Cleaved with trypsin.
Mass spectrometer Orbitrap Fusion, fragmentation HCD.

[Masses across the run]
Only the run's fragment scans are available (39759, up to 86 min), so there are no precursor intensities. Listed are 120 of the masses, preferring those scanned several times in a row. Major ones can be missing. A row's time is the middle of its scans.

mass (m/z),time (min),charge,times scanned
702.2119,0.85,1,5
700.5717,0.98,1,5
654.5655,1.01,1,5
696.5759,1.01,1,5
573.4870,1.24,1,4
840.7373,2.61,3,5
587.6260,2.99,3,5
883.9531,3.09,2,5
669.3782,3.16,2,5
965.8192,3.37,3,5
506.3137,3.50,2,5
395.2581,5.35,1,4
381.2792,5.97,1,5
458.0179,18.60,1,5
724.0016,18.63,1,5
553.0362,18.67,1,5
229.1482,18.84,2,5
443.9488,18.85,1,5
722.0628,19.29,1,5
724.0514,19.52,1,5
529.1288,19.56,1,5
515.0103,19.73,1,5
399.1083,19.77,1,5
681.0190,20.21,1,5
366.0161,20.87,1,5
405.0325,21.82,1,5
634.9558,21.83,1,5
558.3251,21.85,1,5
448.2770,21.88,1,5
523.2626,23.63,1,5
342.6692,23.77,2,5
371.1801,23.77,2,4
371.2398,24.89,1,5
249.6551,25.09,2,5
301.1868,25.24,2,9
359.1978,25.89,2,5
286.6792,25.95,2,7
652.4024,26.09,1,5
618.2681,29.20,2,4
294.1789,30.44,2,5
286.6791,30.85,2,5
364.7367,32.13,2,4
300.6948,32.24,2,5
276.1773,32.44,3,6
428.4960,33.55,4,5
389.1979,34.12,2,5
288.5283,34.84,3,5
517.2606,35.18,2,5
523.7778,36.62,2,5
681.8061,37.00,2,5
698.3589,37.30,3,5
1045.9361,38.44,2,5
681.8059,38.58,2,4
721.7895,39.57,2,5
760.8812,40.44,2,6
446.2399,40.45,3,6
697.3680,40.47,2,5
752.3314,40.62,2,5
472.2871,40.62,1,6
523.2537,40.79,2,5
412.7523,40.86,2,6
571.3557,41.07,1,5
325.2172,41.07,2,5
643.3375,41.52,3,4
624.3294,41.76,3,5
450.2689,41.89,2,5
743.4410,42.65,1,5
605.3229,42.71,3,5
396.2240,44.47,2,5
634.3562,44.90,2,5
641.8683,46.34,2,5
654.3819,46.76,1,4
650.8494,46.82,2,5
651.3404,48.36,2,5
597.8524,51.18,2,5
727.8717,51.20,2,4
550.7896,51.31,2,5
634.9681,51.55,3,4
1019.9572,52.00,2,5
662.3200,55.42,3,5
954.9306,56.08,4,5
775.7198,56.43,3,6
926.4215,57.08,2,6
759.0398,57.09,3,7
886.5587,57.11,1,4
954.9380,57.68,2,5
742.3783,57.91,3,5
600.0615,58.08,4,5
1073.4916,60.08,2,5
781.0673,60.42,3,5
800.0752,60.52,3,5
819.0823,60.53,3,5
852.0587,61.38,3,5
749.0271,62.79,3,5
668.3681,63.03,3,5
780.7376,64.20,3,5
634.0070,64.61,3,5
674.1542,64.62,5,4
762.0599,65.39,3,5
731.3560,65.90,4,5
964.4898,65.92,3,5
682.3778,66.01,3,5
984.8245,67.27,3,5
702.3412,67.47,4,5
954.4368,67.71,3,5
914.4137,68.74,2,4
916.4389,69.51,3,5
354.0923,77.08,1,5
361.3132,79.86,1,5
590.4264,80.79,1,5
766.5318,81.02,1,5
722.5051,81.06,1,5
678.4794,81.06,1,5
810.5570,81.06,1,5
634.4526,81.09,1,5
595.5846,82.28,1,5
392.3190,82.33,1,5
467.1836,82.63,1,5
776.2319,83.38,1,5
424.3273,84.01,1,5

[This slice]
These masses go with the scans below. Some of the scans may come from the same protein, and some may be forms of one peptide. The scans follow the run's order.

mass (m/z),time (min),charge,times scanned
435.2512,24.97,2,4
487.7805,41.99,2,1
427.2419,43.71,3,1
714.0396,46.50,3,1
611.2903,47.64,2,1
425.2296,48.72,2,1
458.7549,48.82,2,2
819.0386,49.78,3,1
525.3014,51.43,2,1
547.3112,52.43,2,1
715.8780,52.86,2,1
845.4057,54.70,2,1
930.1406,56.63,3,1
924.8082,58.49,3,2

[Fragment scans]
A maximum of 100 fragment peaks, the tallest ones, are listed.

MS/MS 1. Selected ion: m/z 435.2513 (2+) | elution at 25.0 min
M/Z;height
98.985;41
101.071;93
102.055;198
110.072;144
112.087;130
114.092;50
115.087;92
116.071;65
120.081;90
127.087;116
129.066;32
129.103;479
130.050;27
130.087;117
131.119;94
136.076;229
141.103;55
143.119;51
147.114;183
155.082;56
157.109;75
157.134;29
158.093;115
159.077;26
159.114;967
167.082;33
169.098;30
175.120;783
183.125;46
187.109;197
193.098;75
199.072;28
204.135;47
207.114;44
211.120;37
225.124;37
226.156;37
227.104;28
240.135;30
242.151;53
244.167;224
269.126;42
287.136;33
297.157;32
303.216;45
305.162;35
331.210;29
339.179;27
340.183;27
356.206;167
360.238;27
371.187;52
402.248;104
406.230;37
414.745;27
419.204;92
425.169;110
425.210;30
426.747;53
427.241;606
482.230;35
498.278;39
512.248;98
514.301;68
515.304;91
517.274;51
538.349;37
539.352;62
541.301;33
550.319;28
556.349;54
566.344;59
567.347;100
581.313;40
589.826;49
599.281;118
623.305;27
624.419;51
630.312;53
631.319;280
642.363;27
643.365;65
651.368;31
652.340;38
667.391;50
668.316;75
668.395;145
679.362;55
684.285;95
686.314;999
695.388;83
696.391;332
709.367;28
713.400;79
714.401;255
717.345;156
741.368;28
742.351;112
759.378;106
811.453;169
Likeliest peptide: RAQPLER
Confidence: high, 90%
Not ruled out: none
Peaks accounted for: 101.071 -> imm(Q) | 102.055 -> imm(E) | 112.087 -> imm(R-17) | 157.109 -> y1-18 | 158.093 -> y1-17 | 175.120 -> y1 | 211.120 -> b2-17 | 287.136 -> y2-17 | 339.179 -> b3-17 | 356.206 -> b3 | 514.301 -> y4 | 538.349 -> a5 | 566.344 -> b5 | 642.363 -> y5 | 667.391 -> a6 | 695.388 -> b6 | 713.400 -> y6

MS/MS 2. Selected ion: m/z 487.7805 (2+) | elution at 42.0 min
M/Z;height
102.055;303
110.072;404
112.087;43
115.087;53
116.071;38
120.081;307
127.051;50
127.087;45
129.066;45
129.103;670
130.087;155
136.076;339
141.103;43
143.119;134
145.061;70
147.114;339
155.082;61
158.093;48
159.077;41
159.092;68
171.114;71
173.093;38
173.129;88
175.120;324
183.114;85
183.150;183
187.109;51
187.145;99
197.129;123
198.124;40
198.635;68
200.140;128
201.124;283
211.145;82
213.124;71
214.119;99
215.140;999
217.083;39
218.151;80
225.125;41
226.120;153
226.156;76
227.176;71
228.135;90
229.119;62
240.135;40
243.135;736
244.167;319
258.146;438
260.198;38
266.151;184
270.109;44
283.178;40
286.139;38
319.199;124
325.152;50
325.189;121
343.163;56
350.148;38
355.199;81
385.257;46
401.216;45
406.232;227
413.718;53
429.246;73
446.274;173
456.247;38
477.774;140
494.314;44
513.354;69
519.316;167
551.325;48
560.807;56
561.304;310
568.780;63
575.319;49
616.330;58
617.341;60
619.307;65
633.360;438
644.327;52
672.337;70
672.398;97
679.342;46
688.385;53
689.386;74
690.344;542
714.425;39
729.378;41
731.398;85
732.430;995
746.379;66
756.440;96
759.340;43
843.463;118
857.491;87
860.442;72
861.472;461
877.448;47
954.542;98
Likeliest peptide: LEVNLSTAK
Confidence: very high, 99%
Not ruled out: none
Peaks accounted for: 102.055 -> imm(E) | 129.103 -> y1-18 | 130.087 -> y1-17 | 147.114 -> y1 | 200.140 -> y2-18 | 201.124 -> y2-17 | 215.140 -> a2 | 218.151 -> y2 | 225.125 -> b2-18 | 243.135 -> b2 | 319.199 -> y3 | 325.152 -> int EVN-18 | 343.163 -> int EVN | 406.232 -> y4 | 456.247 -> b4 | 519.316 -> y5 | 551.325 -> b5-18 | 616.330 -> y6-17 | 633.360 -> y6 | 714.425 -> y7-18 | 732.430 -> y7 | 843.463 -> y8-18 | 861.472 -> y8

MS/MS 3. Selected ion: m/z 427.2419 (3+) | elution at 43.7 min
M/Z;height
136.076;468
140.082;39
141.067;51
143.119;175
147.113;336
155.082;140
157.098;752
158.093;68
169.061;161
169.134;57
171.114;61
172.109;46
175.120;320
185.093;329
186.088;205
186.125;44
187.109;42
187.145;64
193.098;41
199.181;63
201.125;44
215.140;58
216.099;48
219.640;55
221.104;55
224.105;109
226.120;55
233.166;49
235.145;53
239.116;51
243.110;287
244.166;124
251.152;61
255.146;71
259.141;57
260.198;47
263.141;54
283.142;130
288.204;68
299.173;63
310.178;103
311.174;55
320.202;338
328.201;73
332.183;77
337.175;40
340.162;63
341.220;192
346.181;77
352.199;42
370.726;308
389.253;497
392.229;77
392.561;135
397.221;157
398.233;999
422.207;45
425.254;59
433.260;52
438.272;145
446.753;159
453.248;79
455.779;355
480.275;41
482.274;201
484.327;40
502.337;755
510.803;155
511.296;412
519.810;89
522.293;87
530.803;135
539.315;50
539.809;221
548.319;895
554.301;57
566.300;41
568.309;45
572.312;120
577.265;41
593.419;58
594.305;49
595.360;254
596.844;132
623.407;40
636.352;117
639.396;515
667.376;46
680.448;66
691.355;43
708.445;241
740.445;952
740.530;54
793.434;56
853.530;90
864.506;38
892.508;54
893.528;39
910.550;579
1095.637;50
Likeliest peptide: SPGQGITHLTIR
Confidence: very high, 99%
Not ruled out: none
Peaks accounted for: 143.119 -> int GI-28 | 155.082 -> int PG | 157.098 -> a2 | 158.093 -> y1-17 | 171.114 -> int GI | 175.120 -> y1 | 185.093 -> b2 | 186.088 -> int GQ | 186.125 -> y3-18^2 | 187.145 -> int IT-28 | 215.140 -> int IT | 221.104 -> int TH-18 | 224.105 -> b3-18 | 239.116 -> int TH | 243.110 -> int GQG | 251.152 -> int HL | 283.142 -> int PGQ | 288.204 -> y2 | 299.173 -> int QGI | 320.202 -> y5^2 | 340.162 -> int PGQG | 352.199 -> int ITH | 370.726 -> y6^2 | 389.253 -> y3 | 398.233 -> y11^3 | 453.248 -> int THLT | 455.779 -> y8^2 | 484.327 -> y4-18 | 502.337 -> y4 | 510.803 -> y9-18^2 | 511.296 -> y9-17^2 | 519.810 -> y9^2 | 539.315 -> y10-18^2 | 539.809 -> y10-17^2 | 548.319 -> y10^2 | 596.844 -> y11^2 | 639.396 -> y5 | 740.445 -> y6 | 853.530 -> y7 | 893.528 -> y8-17 | 910.550 -> y8 | 1095.637 -> y10

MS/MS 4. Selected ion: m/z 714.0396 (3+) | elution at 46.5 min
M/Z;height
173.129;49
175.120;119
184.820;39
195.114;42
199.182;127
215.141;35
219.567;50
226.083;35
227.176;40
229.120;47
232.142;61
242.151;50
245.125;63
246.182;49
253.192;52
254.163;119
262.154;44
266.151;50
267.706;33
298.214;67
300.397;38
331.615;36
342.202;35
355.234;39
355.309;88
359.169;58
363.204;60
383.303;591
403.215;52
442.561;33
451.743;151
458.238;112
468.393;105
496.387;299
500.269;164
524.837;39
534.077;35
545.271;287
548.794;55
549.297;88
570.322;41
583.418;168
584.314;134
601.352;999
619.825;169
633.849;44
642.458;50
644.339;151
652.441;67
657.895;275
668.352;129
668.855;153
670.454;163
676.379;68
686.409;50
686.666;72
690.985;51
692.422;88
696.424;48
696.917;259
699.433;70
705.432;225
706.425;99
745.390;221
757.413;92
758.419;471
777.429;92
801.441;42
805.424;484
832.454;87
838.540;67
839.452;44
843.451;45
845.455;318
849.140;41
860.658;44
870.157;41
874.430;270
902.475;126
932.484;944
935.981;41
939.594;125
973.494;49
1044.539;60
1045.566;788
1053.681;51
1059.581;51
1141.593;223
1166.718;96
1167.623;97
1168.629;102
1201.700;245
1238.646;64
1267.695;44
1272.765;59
Likeliest peptide: PRPPVEEPPPAVETVSPEGR
Confidence: very high, 99%
Not ruled out: none
Peaks accounted for: 175.120 -> y1 | 232.142 -> y2 | 254.163 -> b2 | 266.151 -> int PPA | 363.204 -> int PPPA | 403.215 -> b7^2 | 451.743 -> b8^2 | 458.238 -> y4 | 500.269 -> b9^2 | 545.271 -> y5 | 548.794 -> b10^2 | 584.314 -> b11^2 | 619.825 -> y12^2 | 633.849 -> b12^2 | 644.339 -> y6 | 668.352 -> y13^2 | 668.855 -> y13^2 M+1 | 676.379 -> b6 | 745.390 -> y7 | 777.429 -> a7 | 805.424 -> b7 | 874.430 -> y8 | 902.475 -> b8 | 973.494 -> y9 | 1044.539 -> y10 | 1141.593 -> y11 | 1167.623 -> b11 | 1168.629 -> b11 M+1 | 1238.646 -> y12

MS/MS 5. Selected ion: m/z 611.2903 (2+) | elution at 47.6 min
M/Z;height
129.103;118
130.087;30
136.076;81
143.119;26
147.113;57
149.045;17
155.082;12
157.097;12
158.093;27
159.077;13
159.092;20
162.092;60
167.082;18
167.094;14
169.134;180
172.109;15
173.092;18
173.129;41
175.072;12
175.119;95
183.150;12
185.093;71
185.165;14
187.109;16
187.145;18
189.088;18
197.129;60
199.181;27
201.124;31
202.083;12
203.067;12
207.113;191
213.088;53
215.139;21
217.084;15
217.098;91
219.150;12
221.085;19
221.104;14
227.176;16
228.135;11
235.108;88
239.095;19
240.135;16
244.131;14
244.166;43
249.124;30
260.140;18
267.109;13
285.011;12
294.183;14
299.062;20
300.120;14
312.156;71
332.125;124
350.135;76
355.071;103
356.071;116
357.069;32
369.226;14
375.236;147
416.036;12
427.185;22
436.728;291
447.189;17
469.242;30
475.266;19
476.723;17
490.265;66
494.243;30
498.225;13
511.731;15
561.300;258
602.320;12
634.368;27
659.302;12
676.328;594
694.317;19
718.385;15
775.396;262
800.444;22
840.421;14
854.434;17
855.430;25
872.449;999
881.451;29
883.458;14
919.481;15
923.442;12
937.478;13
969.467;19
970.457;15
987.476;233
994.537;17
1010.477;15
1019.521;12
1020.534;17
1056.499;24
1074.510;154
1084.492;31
Likeliest peptide: FSDPVDADSLR
Confidence: very high, 99%
Not ruled out: none
Peaks accounted for: 158.093 -> y1-17 | 169.134 -> int PV-28 | 173.129 -> int SL-28 | 175.072 -> int SD-28 | 175.119 -> y1 | 185.093 -> int DP-28 | 197.129 -> int PV | 201.124 -> int SL | 203.067 -> int SD | 207.113 -> a2 | 213.088 -> int DP | 217.098 -> b2-18 | 235.108 -> b2 | 300.120 -> int SDP | 312.156 -> int DPV | 332.125 -> b3-18 | 350.135 -> b3 | 375.236 -> y3 | 427.185 -> int DPVD | 436.728 -> y8^2 | 447.189 -> b4 | 490.265 -> y4 | 494.243 -> y9^2 | 561.300 -> y5 | 659.302 -> y6-17 | 676.328 -> y6 | 775.396 -> y7 | 854.434 -> y8-18 | 855.430 -> y8-17 | 872.449 -> y8 | 969.467 -> y9-18 | 970.457 -> y9-17 | 987.476 -> y9 | 1056.499 -> y10-18 | 1074.510 -> y10

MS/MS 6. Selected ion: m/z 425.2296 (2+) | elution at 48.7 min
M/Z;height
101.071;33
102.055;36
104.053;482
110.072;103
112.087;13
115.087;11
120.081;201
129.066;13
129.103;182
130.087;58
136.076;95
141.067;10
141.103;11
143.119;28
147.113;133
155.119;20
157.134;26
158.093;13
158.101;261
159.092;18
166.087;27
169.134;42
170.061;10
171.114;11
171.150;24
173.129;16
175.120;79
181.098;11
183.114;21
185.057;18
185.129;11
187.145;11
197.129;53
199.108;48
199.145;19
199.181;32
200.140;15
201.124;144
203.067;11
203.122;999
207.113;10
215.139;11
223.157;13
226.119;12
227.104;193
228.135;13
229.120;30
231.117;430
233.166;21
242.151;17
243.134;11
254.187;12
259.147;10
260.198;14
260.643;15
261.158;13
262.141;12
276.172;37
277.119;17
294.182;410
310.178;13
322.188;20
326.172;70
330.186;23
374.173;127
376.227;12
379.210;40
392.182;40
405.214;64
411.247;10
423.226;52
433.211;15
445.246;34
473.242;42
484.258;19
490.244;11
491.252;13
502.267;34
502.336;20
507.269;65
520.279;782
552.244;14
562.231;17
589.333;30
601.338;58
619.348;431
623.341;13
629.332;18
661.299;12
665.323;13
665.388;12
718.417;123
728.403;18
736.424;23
Likeliest peptide: MVVPEFK
Confidence: very high, 99%
Not ruled out: none
Peaks accounted for: 102.055 -> imm(E) | 104.053 -> imm(M) | 120.081 -> imm(F) | 129.103 -> y1-18 | 130.087 -> y1-17 | 147.113 -> y1 | 169.134 -> int VP-28 | 171.150 -> int VV-28 | 197.129 -> int VP | 199.108 -> int PE-28 | 199.145 -> int VV | 203.122 -> a2 | 227.104 -> int PE | 231.117 -> b2 | 260.643 -> y4^2 | 276.172 -> y2-18 | 277.119 -> int EF | 294.182 -> y2 | 310.178 -> y5^2 | 326.172 -> int VPE | 330.186 -> b3 | 374.173 -> int PEF | 405.214 -> y3-18 | 423.226 -> y3 | 473.242 -> int VPEF | 502.267 -> y4-18 | 520.279 -> y4 | 601.338 -> y5-18 | 619.348 -> y5 | 718.417 -> y6

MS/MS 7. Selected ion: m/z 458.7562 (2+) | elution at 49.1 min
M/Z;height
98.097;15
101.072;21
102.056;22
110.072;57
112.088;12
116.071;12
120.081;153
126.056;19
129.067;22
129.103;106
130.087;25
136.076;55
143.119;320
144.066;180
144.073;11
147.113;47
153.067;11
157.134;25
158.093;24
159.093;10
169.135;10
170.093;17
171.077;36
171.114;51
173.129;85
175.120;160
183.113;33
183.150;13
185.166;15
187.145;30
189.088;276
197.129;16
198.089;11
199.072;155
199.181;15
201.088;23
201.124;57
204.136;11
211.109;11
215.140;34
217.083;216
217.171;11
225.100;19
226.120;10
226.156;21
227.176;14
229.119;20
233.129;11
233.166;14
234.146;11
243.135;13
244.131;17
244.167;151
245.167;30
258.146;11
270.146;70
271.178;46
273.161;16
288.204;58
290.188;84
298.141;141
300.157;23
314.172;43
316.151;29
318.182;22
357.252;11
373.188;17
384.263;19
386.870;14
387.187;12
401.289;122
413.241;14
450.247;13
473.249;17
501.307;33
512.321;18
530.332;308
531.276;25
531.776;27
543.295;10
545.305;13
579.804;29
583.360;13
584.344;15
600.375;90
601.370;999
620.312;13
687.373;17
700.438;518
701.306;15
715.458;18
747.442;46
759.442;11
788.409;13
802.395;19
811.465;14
Likeliest peptide: DTVAELIR
Confidence: very high, 99%
Not ruled out: none
Peaks accounted for: 102.056 -> imm(E) | 112.088 -> imm(R-17) | 143.119 -> int VA-28 | 158.093 -> y1-17 | 171.114 -> int VA | 173.129 -> int TV-28 | 175.120 -> y1 | 183.113 -> int TV-18 | 189.088 -> a2 | 199.072 -> b2-18 | 199.181 -> int LI-28 | 201.088 -> int AE | 201.124 -> int TV | 215.140 -> int EL-28 | 217.083 -> b2 | 227.176 -> int LI | 243.135 -> int EL | 271.178 -> y2-17 | 288.204 -> y2 | 298.141 -> b3-18 | 300.157 -> int VAE | 314.172 -> int AEL | 316.151 -> b3 | 384.263 -> y3-17 | 387.187 -> b4 | 401.289 -> y3 | 413.241 -> int VAEL | 450.247 -> p-17^2 | 512.321 -> y4-18 | 530.332 -> y4 | 583.360 -> y5-18 | 584.344 -> y5-17 | 601.370 -> y5 | 700.438 -> y6

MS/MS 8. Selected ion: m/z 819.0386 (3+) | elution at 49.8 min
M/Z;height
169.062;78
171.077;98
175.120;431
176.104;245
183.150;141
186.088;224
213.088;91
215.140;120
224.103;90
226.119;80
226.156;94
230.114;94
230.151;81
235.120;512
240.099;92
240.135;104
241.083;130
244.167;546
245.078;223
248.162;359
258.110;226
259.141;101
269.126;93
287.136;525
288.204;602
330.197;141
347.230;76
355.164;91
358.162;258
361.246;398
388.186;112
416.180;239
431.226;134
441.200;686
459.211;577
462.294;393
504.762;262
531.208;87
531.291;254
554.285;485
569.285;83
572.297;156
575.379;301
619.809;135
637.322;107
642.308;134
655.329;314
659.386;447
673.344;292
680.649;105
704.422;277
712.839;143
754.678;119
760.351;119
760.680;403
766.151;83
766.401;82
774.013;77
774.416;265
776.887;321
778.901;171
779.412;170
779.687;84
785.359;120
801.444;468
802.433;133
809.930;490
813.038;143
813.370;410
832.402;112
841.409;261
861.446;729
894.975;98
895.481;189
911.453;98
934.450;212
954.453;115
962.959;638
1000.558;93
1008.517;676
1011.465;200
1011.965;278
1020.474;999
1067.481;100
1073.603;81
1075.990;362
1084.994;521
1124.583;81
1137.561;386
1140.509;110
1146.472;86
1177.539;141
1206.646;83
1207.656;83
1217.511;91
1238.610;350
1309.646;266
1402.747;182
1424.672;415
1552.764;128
Likeliest peptide: TGQEN[Deamidated]GWEKDATEFSDKNEIR
Confidence: very high, 99%
Not ruled out: none
Peaks accounted for: 175.120 -> y1 | 186.088 -> int GQ | 230.114 -> int QE-28 | 240.099 -> int QE-18 | 245.078 -> int EN[Deamidated] | 258.110 -> int QE | 259.141 -> a3 | 269.126 -> b3-18 | 287.136 -> b3 | 288.204 -> y2 | 330.197 -> y5^2 | 388.186 -> a4 | 416.180 -> b4 | 431.226 -> y7^2 | 504.762 -> y8^2 | 531.208 -> b5 | 531.291 -> y4 | 569.285 -> y9^2 | 619.809 -> y10^2 | 655.329 -> y11^2 | 659.386 -> y5 | 712.839 -> y12^2 | 774.416 -> y6 | 776.887 -> y13^2 | 785.359 -> y20^3 | 813.038 -> p-18^3 | 813.370 -> p-17^3 | 832.402 -> y14-18^2 | 841.409 -> y14^2 | 861.446 -> y7 | 934.450 -> y15^2 | 954.453 -> y16-17^2 | 962.959 -> y16^2 | 1008.517 -> y8 | 1011.465 -> y17-18^2 | 1011.965 -> y17-17^2 | 1020.474 -> y17^2 | 1075.990 -> y18-18^2 | 1084.994 -> y18^2 | 1137.561 -> y9 | 1140.509 -> y19-17^2 | 1146.472 -> b10 | 1177.539 -> y20^2 | 1217.511 -> b11 | 1238.610 -> y10 | 1309.646 -> y11 | 1424.672 -> y12 | 1552.764 -> y13

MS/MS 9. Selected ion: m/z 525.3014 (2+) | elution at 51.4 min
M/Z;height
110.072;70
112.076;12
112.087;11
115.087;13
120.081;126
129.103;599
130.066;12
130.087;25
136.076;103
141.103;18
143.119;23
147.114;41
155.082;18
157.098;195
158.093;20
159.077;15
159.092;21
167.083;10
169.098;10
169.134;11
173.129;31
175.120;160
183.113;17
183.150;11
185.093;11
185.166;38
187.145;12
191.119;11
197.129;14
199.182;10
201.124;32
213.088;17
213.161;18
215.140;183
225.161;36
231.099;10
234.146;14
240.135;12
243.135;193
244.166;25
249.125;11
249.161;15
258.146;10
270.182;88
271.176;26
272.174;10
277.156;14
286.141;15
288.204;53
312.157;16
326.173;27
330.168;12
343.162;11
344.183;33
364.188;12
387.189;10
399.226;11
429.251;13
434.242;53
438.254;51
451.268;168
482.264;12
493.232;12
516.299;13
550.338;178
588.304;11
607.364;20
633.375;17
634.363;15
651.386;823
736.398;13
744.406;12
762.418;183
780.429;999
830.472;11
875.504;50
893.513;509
Likeliest peptide: GVIETVYLR
Confidence: very high, 99%
Not ruled out: none
Peaks accounted for: 112.087 -> imm(R-17) | 129.103 -> a2 | 136.076 -> imm(Y) | 157.098 -> b2 | 158.093 -> y1-17 | 173.129 -> int TV-28 | 175.120 -> y1 | 183.113 -> int TV-18 | 185.166 -> int VI-28 | 201.124 -> int TV | 213.088 -> int ET-18 | 213.161 -> int VI | 215.140 -> int IE-28 | 231.099 -> int ET | 243.135 -> int IE | 249.161 -> int YL-28 | 270.182 -> b3 | 271.176 -> y2-17 | 277.156 -> int YL | 288.204 -> y2 | 312.157 -> int ETV-18 | 326.173 -> int IET-18 | 330.168 -> int ETV | 344.183 -> int IET | 364.188 -> int TVY | 399.226 -> b4 | 434.242 -> y3-17 | 438.254 -> y7-18^2 | 451.268 -> y3 | 482.264 -> b5-18 | 493.232 -> int ETVY | 516.299 -> p-18^2 | 550.338 -> y4 | 633.375 -> y5-18 | 634.363 -> y5-17 | 651.386 -> y5 | 780.429 -> y6 | 893.513 -> y7

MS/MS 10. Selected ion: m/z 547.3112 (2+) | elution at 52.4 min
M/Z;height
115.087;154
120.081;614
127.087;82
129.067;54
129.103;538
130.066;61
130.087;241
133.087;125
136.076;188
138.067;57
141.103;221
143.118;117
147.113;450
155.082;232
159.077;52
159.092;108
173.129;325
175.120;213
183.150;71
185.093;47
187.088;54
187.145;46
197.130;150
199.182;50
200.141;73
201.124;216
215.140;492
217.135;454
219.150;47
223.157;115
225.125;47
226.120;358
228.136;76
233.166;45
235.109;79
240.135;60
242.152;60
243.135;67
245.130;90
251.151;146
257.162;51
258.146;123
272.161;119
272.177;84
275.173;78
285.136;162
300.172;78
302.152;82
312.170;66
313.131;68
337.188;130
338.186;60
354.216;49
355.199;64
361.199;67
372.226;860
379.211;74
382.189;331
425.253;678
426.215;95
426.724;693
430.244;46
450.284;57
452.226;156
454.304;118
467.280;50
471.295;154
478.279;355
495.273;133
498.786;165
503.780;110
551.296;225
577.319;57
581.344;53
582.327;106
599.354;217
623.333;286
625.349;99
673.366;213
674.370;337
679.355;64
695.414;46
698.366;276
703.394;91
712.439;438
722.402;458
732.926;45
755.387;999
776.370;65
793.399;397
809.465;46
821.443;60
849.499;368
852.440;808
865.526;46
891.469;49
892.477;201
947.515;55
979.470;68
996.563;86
Likeliest peptide: PFHIQVPQK
Confidence: very high, 99%
Not ruled out: none
Peaks accounted for: 120.081 -> imm(F) | 129.103 -> y1-18 | 130.087 -> y1-17 | 147.113 -> y1 | 217.135 -> a2 | 245.130 -> b2 | 257.162 -> y2-18 | 258.146 -> y2-17 | 275.173 -> y2 | 312.170 -> b5^2 | 354.216 -> y3-18 | 355.199 -> y3-17 | 372.226 -> y3 | 379.211 -> int HIQ | 382.189 -> b3 | 425.253 -> y7^2 | 467.280 -> a4 | 471.295 -> y4 | 478.279 -> int HIQV | 495.273 -> b4 | 498.786 -> y8^2 | 582.327 -> y5-17 | 599.354 -> y5 | 623.333 -> b5 | 695.414 -> y6-17 | 712.439 -> y6 | 722.402 -> b6 | 849.499 -> y7 | 947.515 -> b8 | 996.563 -> y8

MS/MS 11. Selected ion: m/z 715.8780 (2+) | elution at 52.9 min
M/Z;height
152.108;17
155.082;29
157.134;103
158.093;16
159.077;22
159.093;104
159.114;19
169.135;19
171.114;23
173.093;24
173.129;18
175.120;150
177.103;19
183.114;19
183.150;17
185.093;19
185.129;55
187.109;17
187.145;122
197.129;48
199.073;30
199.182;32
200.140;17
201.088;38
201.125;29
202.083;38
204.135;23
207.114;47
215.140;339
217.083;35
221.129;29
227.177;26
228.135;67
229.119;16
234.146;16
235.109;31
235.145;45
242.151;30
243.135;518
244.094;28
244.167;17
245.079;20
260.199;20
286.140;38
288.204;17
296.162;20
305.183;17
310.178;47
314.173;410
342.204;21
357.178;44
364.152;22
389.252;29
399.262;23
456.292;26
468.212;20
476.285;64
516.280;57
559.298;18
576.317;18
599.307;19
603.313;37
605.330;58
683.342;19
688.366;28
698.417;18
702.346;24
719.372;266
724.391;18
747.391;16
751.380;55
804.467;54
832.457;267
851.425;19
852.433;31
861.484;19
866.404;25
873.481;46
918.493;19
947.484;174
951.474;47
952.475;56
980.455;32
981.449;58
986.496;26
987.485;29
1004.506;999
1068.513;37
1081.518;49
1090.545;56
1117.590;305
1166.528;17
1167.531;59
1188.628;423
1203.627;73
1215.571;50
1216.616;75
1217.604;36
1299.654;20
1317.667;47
Likeliest peptide: LEALGDINESTLR
Confidence: very high, 99%
Not ruled out: none
Peaks accounted for: 157.134 -> int AL-28 | 158.093 -> y1-17 | 171.114 -> int LG | 173.093 -> int EA-28 | 175.120 -> y1 | 185.129 -> int AL | 199.073 -> int ES-18 | 200.140 -> int IN-28 | 201.088 -> int EA | 201.125 -> int DI-28 | 215.140 -> a2 | 217.083 -> int ES | 228.135 -> int IN | 229.119 -> int DI | 242.151 -> int ALG | 243.135 -> b2 | 244.094 -> int NE | 286.140 -> int LGD | 288.204 -> y2 | 296.162 -> b3-18 | 314.173 -> b3 | 357.178 -> int INE | 389.252 -> y3 | 476.285 -> y4 | 559.298 -> y10^2 | 599.307 -> b6 | 605.330 -> y5 | 702.346 -> y6-17 | 719.372 -> y6 | 832.457 -> y7 | 947.484 -> y8 | 986.496 -> y9-18 | 987.485 -> y9-17 | 1004.506 -> y9 | 1117.590 -> y10 | 1188.628 -> y11 | 1299.654 -> y12-18 | 1317.667 -> y12

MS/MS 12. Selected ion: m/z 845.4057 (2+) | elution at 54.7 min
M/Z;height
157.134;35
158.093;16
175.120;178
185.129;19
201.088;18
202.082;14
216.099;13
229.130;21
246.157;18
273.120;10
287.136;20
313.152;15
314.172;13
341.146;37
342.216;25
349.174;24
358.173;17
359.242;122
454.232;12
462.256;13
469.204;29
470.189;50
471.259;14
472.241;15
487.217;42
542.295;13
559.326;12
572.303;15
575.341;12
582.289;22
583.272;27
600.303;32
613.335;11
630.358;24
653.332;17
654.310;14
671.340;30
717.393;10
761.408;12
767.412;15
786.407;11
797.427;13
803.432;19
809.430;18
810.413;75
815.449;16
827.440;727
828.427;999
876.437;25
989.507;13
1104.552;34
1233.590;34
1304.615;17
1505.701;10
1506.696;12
Likeliest peptide: ALSNAEDLDADLISDK
Confidence: high, 90%
Not ruled out: none
Peaks accounted for: 157.134 -> a2 | 185.129 -> b2 | 349.174 -> y3 | 462.256 -> y4 | 575.341 -> y5 | 761.408 -> y7 | 876.437 -> y8 | 1104.552 -> y10 | 1233.590 -> y11 | 1304.615 -> y12 | 1505.701 -> y14 | 1506.696 -> y14 M+1

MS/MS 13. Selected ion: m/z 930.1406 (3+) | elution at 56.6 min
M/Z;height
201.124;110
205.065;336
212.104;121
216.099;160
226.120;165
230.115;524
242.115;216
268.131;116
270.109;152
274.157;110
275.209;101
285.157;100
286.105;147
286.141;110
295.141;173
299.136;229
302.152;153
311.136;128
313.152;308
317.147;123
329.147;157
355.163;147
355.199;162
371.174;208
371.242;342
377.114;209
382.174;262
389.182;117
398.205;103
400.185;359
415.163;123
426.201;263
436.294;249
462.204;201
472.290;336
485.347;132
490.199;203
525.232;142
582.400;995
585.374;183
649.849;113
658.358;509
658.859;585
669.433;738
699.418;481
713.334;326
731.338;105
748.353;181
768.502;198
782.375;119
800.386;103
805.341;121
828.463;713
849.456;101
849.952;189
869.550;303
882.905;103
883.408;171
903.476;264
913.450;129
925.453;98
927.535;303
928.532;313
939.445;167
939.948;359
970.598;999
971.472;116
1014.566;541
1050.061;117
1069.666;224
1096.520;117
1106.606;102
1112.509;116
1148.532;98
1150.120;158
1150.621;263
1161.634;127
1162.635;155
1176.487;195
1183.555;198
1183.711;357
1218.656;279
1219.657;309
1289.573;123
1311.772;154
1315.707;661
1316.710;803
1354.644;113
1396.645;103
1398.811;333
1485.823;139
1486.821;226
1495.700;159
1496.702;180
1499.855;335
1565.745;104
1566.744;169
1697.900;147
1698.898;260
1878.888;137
Likeliest peptide: M[Oxidation]GN[Deamidated]GLSLDEAGNLTSQNVTTVSPPLKK
Confidence: high, 95%
Not ruled out: none
Peaks accounted for: 205.065 -> b2 | 275.209 -> y2 | 285.157 -> int GNL | 286.141 -> int N[Deamidated]GL | 299.136 -> int TSQ-18 | 317.147 -> int TSQ | 377.114 -> b4 | 426.201 -> b5-64 | 436.294 -> int PPLK | 462.204 -> a5 | 485.347 -> y4 | 490.199 -> b5 | 582.400 -> y5 | 669.433 -> y6 | 768.502 -> y7 | 805.341 -> b8 | 869.550 -> y8 | 970.598 -> y9 | 1050.061 -> y20^2 | 1069.666 -> y10 | 1106.606 -> y21^2 | 1150.120 -> y22^2 | 1150.621 -> y22^2 M+1 | 1176.487 -> b12 | 1183.711 -> y11 | 1289.573 -> b13 | 1311.772 -> y12 | 1398.811 -> y13 | 1499.855 -> y14

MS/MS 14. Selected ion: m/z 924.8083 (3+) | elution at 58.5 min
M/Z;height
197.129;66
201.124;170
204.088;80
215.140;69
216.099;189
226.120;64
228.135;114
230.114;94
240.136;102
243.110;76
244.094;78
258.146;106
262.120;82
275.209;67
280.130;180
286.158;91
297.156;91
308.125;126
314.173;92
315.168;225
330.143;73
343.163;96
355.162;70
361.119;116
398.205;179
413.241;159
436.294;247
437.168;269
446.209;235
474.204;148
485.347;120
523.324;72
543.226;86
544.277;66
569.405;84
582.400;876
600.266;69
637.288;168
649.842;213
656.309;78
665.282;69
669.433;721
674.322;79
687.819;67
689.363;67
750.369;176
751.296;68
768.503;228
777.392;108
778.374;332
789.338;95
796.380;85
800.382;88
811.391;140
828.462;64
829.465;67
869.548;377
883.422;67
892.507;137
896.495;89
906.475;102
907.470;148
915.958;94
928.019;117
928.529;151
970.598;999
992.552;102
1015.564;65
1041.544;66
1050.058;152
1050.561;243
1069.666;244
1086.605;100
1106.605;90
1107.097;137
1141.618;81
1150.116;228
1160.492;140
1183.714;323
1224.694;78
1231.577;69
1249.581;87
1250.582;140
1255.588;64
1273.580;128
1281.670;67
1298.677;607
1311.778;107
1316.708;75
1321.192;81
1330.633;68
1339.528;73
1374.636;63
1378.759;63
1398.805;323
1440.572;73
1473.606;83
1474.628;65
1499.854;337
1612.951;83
Against scan 13, the neutral mass is about 16.00 Da lighter. Shared peaks include that scan's y10, y11, y12, y13, y14, y20^2, y21^2 and y22^2. Moved by the same mass: that scan's b4 to 361.119, b5 to 474.204, b12 to 1160.492, b13 to 1273.580.
Likeliest peptide: MGN[Deamidated]GLSLDEAGNLTSQNVTTVSPPLKK
Confidence: high, 95%
Not ruled out: none
Peaks accounted for: 197.129 -> int LT-18 | 201.124 -> int LS | 215.140 -> int LT | 216.099 -> int SQ | 228.135 -> int NL | 240.136 -> int GLS-18 | 243.110 -> int QN | 258.146 -> int GLS | 275.209 -> y2 | 297.156 -> int NVT-18 | 315.168 -> int NVT | 330.143 -> int SQN | 343.163 -> int GN[Deamidated]GL | 361.119 -> b4 | 436.294 -> int PPLK | 446.209 -> a5 | 474.204 -> b5 | 485.347 -> y4 | 543.226 -> b6-18 | 582.400 -> y5 | 656.309 -> b7-18 | 669.433 -> y6 | 674.322 -> b7 | 768.503 -> y7 | 869.548 -> y8 | 892.507 -> y17^2 | 928.019 -> y18^2 | 970.598 -> y9 | 992.552 -> y19^2 | 1041.544 -> y20-17^2 | 1050.058 -> y20^2 | 1050.561 -> y20^2 M+1 | 1069.666 -> y10 | 1106.605 -> y21^2 | 1150.116 -> y22^2 | 1160.492 -> b12 | 1183.714 -> y11 | 1273.580 -> b13 | 1311.778 -> y12 | 1321.192 -> y26^2 | 1374.636 -> b14 | 1398.805 -> y13 | 1499.854 -> y14 | 1612.951 -> y15

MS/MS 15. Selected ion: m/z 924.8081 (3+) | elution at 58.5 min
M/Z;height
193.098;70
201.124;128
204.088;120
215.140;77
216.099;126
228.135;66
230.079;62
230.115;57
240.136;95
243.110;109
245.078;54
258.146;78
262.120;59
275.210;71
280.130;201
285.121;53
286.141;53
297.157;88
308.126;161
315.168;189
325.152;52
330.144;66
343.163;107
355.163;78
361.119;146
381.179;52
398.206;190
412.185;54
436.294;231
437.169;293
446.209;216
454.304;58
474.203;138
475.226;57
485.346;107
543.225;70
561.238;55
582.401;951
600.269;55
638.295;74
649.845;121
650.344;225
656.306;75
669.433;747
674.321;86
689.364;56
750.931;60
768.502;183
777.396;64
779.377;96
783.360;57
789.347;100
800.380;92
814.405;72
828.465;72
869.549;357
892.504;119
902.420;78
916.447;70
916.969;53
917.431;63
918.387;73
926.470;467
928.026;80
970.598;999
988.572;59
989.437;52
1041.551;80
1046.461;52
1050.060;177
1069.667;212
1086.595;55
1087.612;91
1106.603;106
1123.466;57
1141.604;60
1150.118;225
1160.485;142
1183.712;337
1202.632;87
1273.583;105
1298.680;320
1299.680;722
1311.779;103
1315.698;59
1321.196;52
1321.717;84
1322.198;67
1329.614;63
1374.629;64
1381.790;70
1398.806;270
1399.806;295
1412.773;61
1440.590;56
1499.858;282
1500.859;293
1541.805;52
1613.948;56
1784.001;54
Same precursor as scan 14 and at about the same time. Recurring here: scan 14's y13, y14, y17^2, y18^2, y20^2, y21^2, y22^2 and y26^2.
Likeliest peptide: MGN[Deamidated]GLSLDEAGNLTSQNVTTVSPPLKK
Confidence: high, 90%
Not ruled out: none
Peaks accounted for: 201.124 -> int LS | 215.140 -> int LT | 216.099 -> int SQ | 228.135 -> int NL | 230.079 -> int GN[Deamidated]G | 240.136 -> int GLS-18 | 243.110 -> int QN | 245.078 -> int DE | 258.146 -> int GLS | 275.210 -> y2 | 286.141 -> int N[Deamidated]GL | 297.157 -> int NVT-18 | 315.168 -> int NVT | 330.144 -> int SQN | 343.163 -> int GN[Deamidated]GL | 361.119 -> b4 | 436.294 -> int PPLK | 446.209 -> a5 | 474.203 -> b5 | 485.346 -> y4 | 543.225 -> b6-18 | 561.238 -> b6 | 582.401 -> y5 | 656.306 -> b7-18 | 669.433 -> y6 | 674.321 -> b7 | 768.502 -> y7 | 789.347 -> b8 | 869.549 -> y8 | 892.504 -> y17^2 | 918.387 -> b9 | 928.026 -> y18^2 | 970.598 -> y9 | 989.437 -> b10 | 1041.551 -> y20-17^2 | 1046.461 -> b11 | 1050.060 -> y20^2 | 1069.667 -> y10 | 1106.603 -> y21^2 | 1141.604 -> y22-17^2 | 1150.118 -> y22^2 | 1160.485 -> b12 | 1183.712 -> y11 | 1273.583 -> b13 | 1311.779 -> y12 | 1321.196 -> y26^2 | 1374.629 -> b14 | 1381.790 -> y13-17 | 1398.806 -> y13 | 1399.806 -> y13 M+1 | 1499.858 -> y14 | 1500.859 -> y14 M+1 | 1784.001 -> y17

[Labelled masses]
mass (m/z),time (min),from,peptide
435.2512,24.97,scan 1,RAQPLER
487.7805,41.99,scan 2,LEVNLSTAK
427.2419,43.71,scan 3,SPGQGITHLTIR
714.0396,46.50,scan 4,PRPPVEEPPPAVETVSPEGR
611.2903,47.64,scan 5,FSDPVDADSLR
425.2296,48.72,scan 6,MVVPEFK
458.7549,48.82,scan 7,DTVAELIR
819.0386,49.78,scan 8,TGQEN[Deamidated]GWEKDATEFSDKNEIR
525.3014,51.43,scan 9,GVIETVYLR
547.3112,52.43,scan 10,PFHIQVPQK
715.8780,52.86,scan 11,LEALGDINESTLR
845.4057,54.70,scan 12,ALSNAEDLDADLISDK
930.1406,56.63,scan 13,M[Oxidation]GN[Deamidated]GLSLDEAGNLTSQNVTTVSPPLKK
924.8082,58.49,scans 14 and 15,MGN[Deamidated]GLSLDEAGNLTSQNVTTVSPPLKK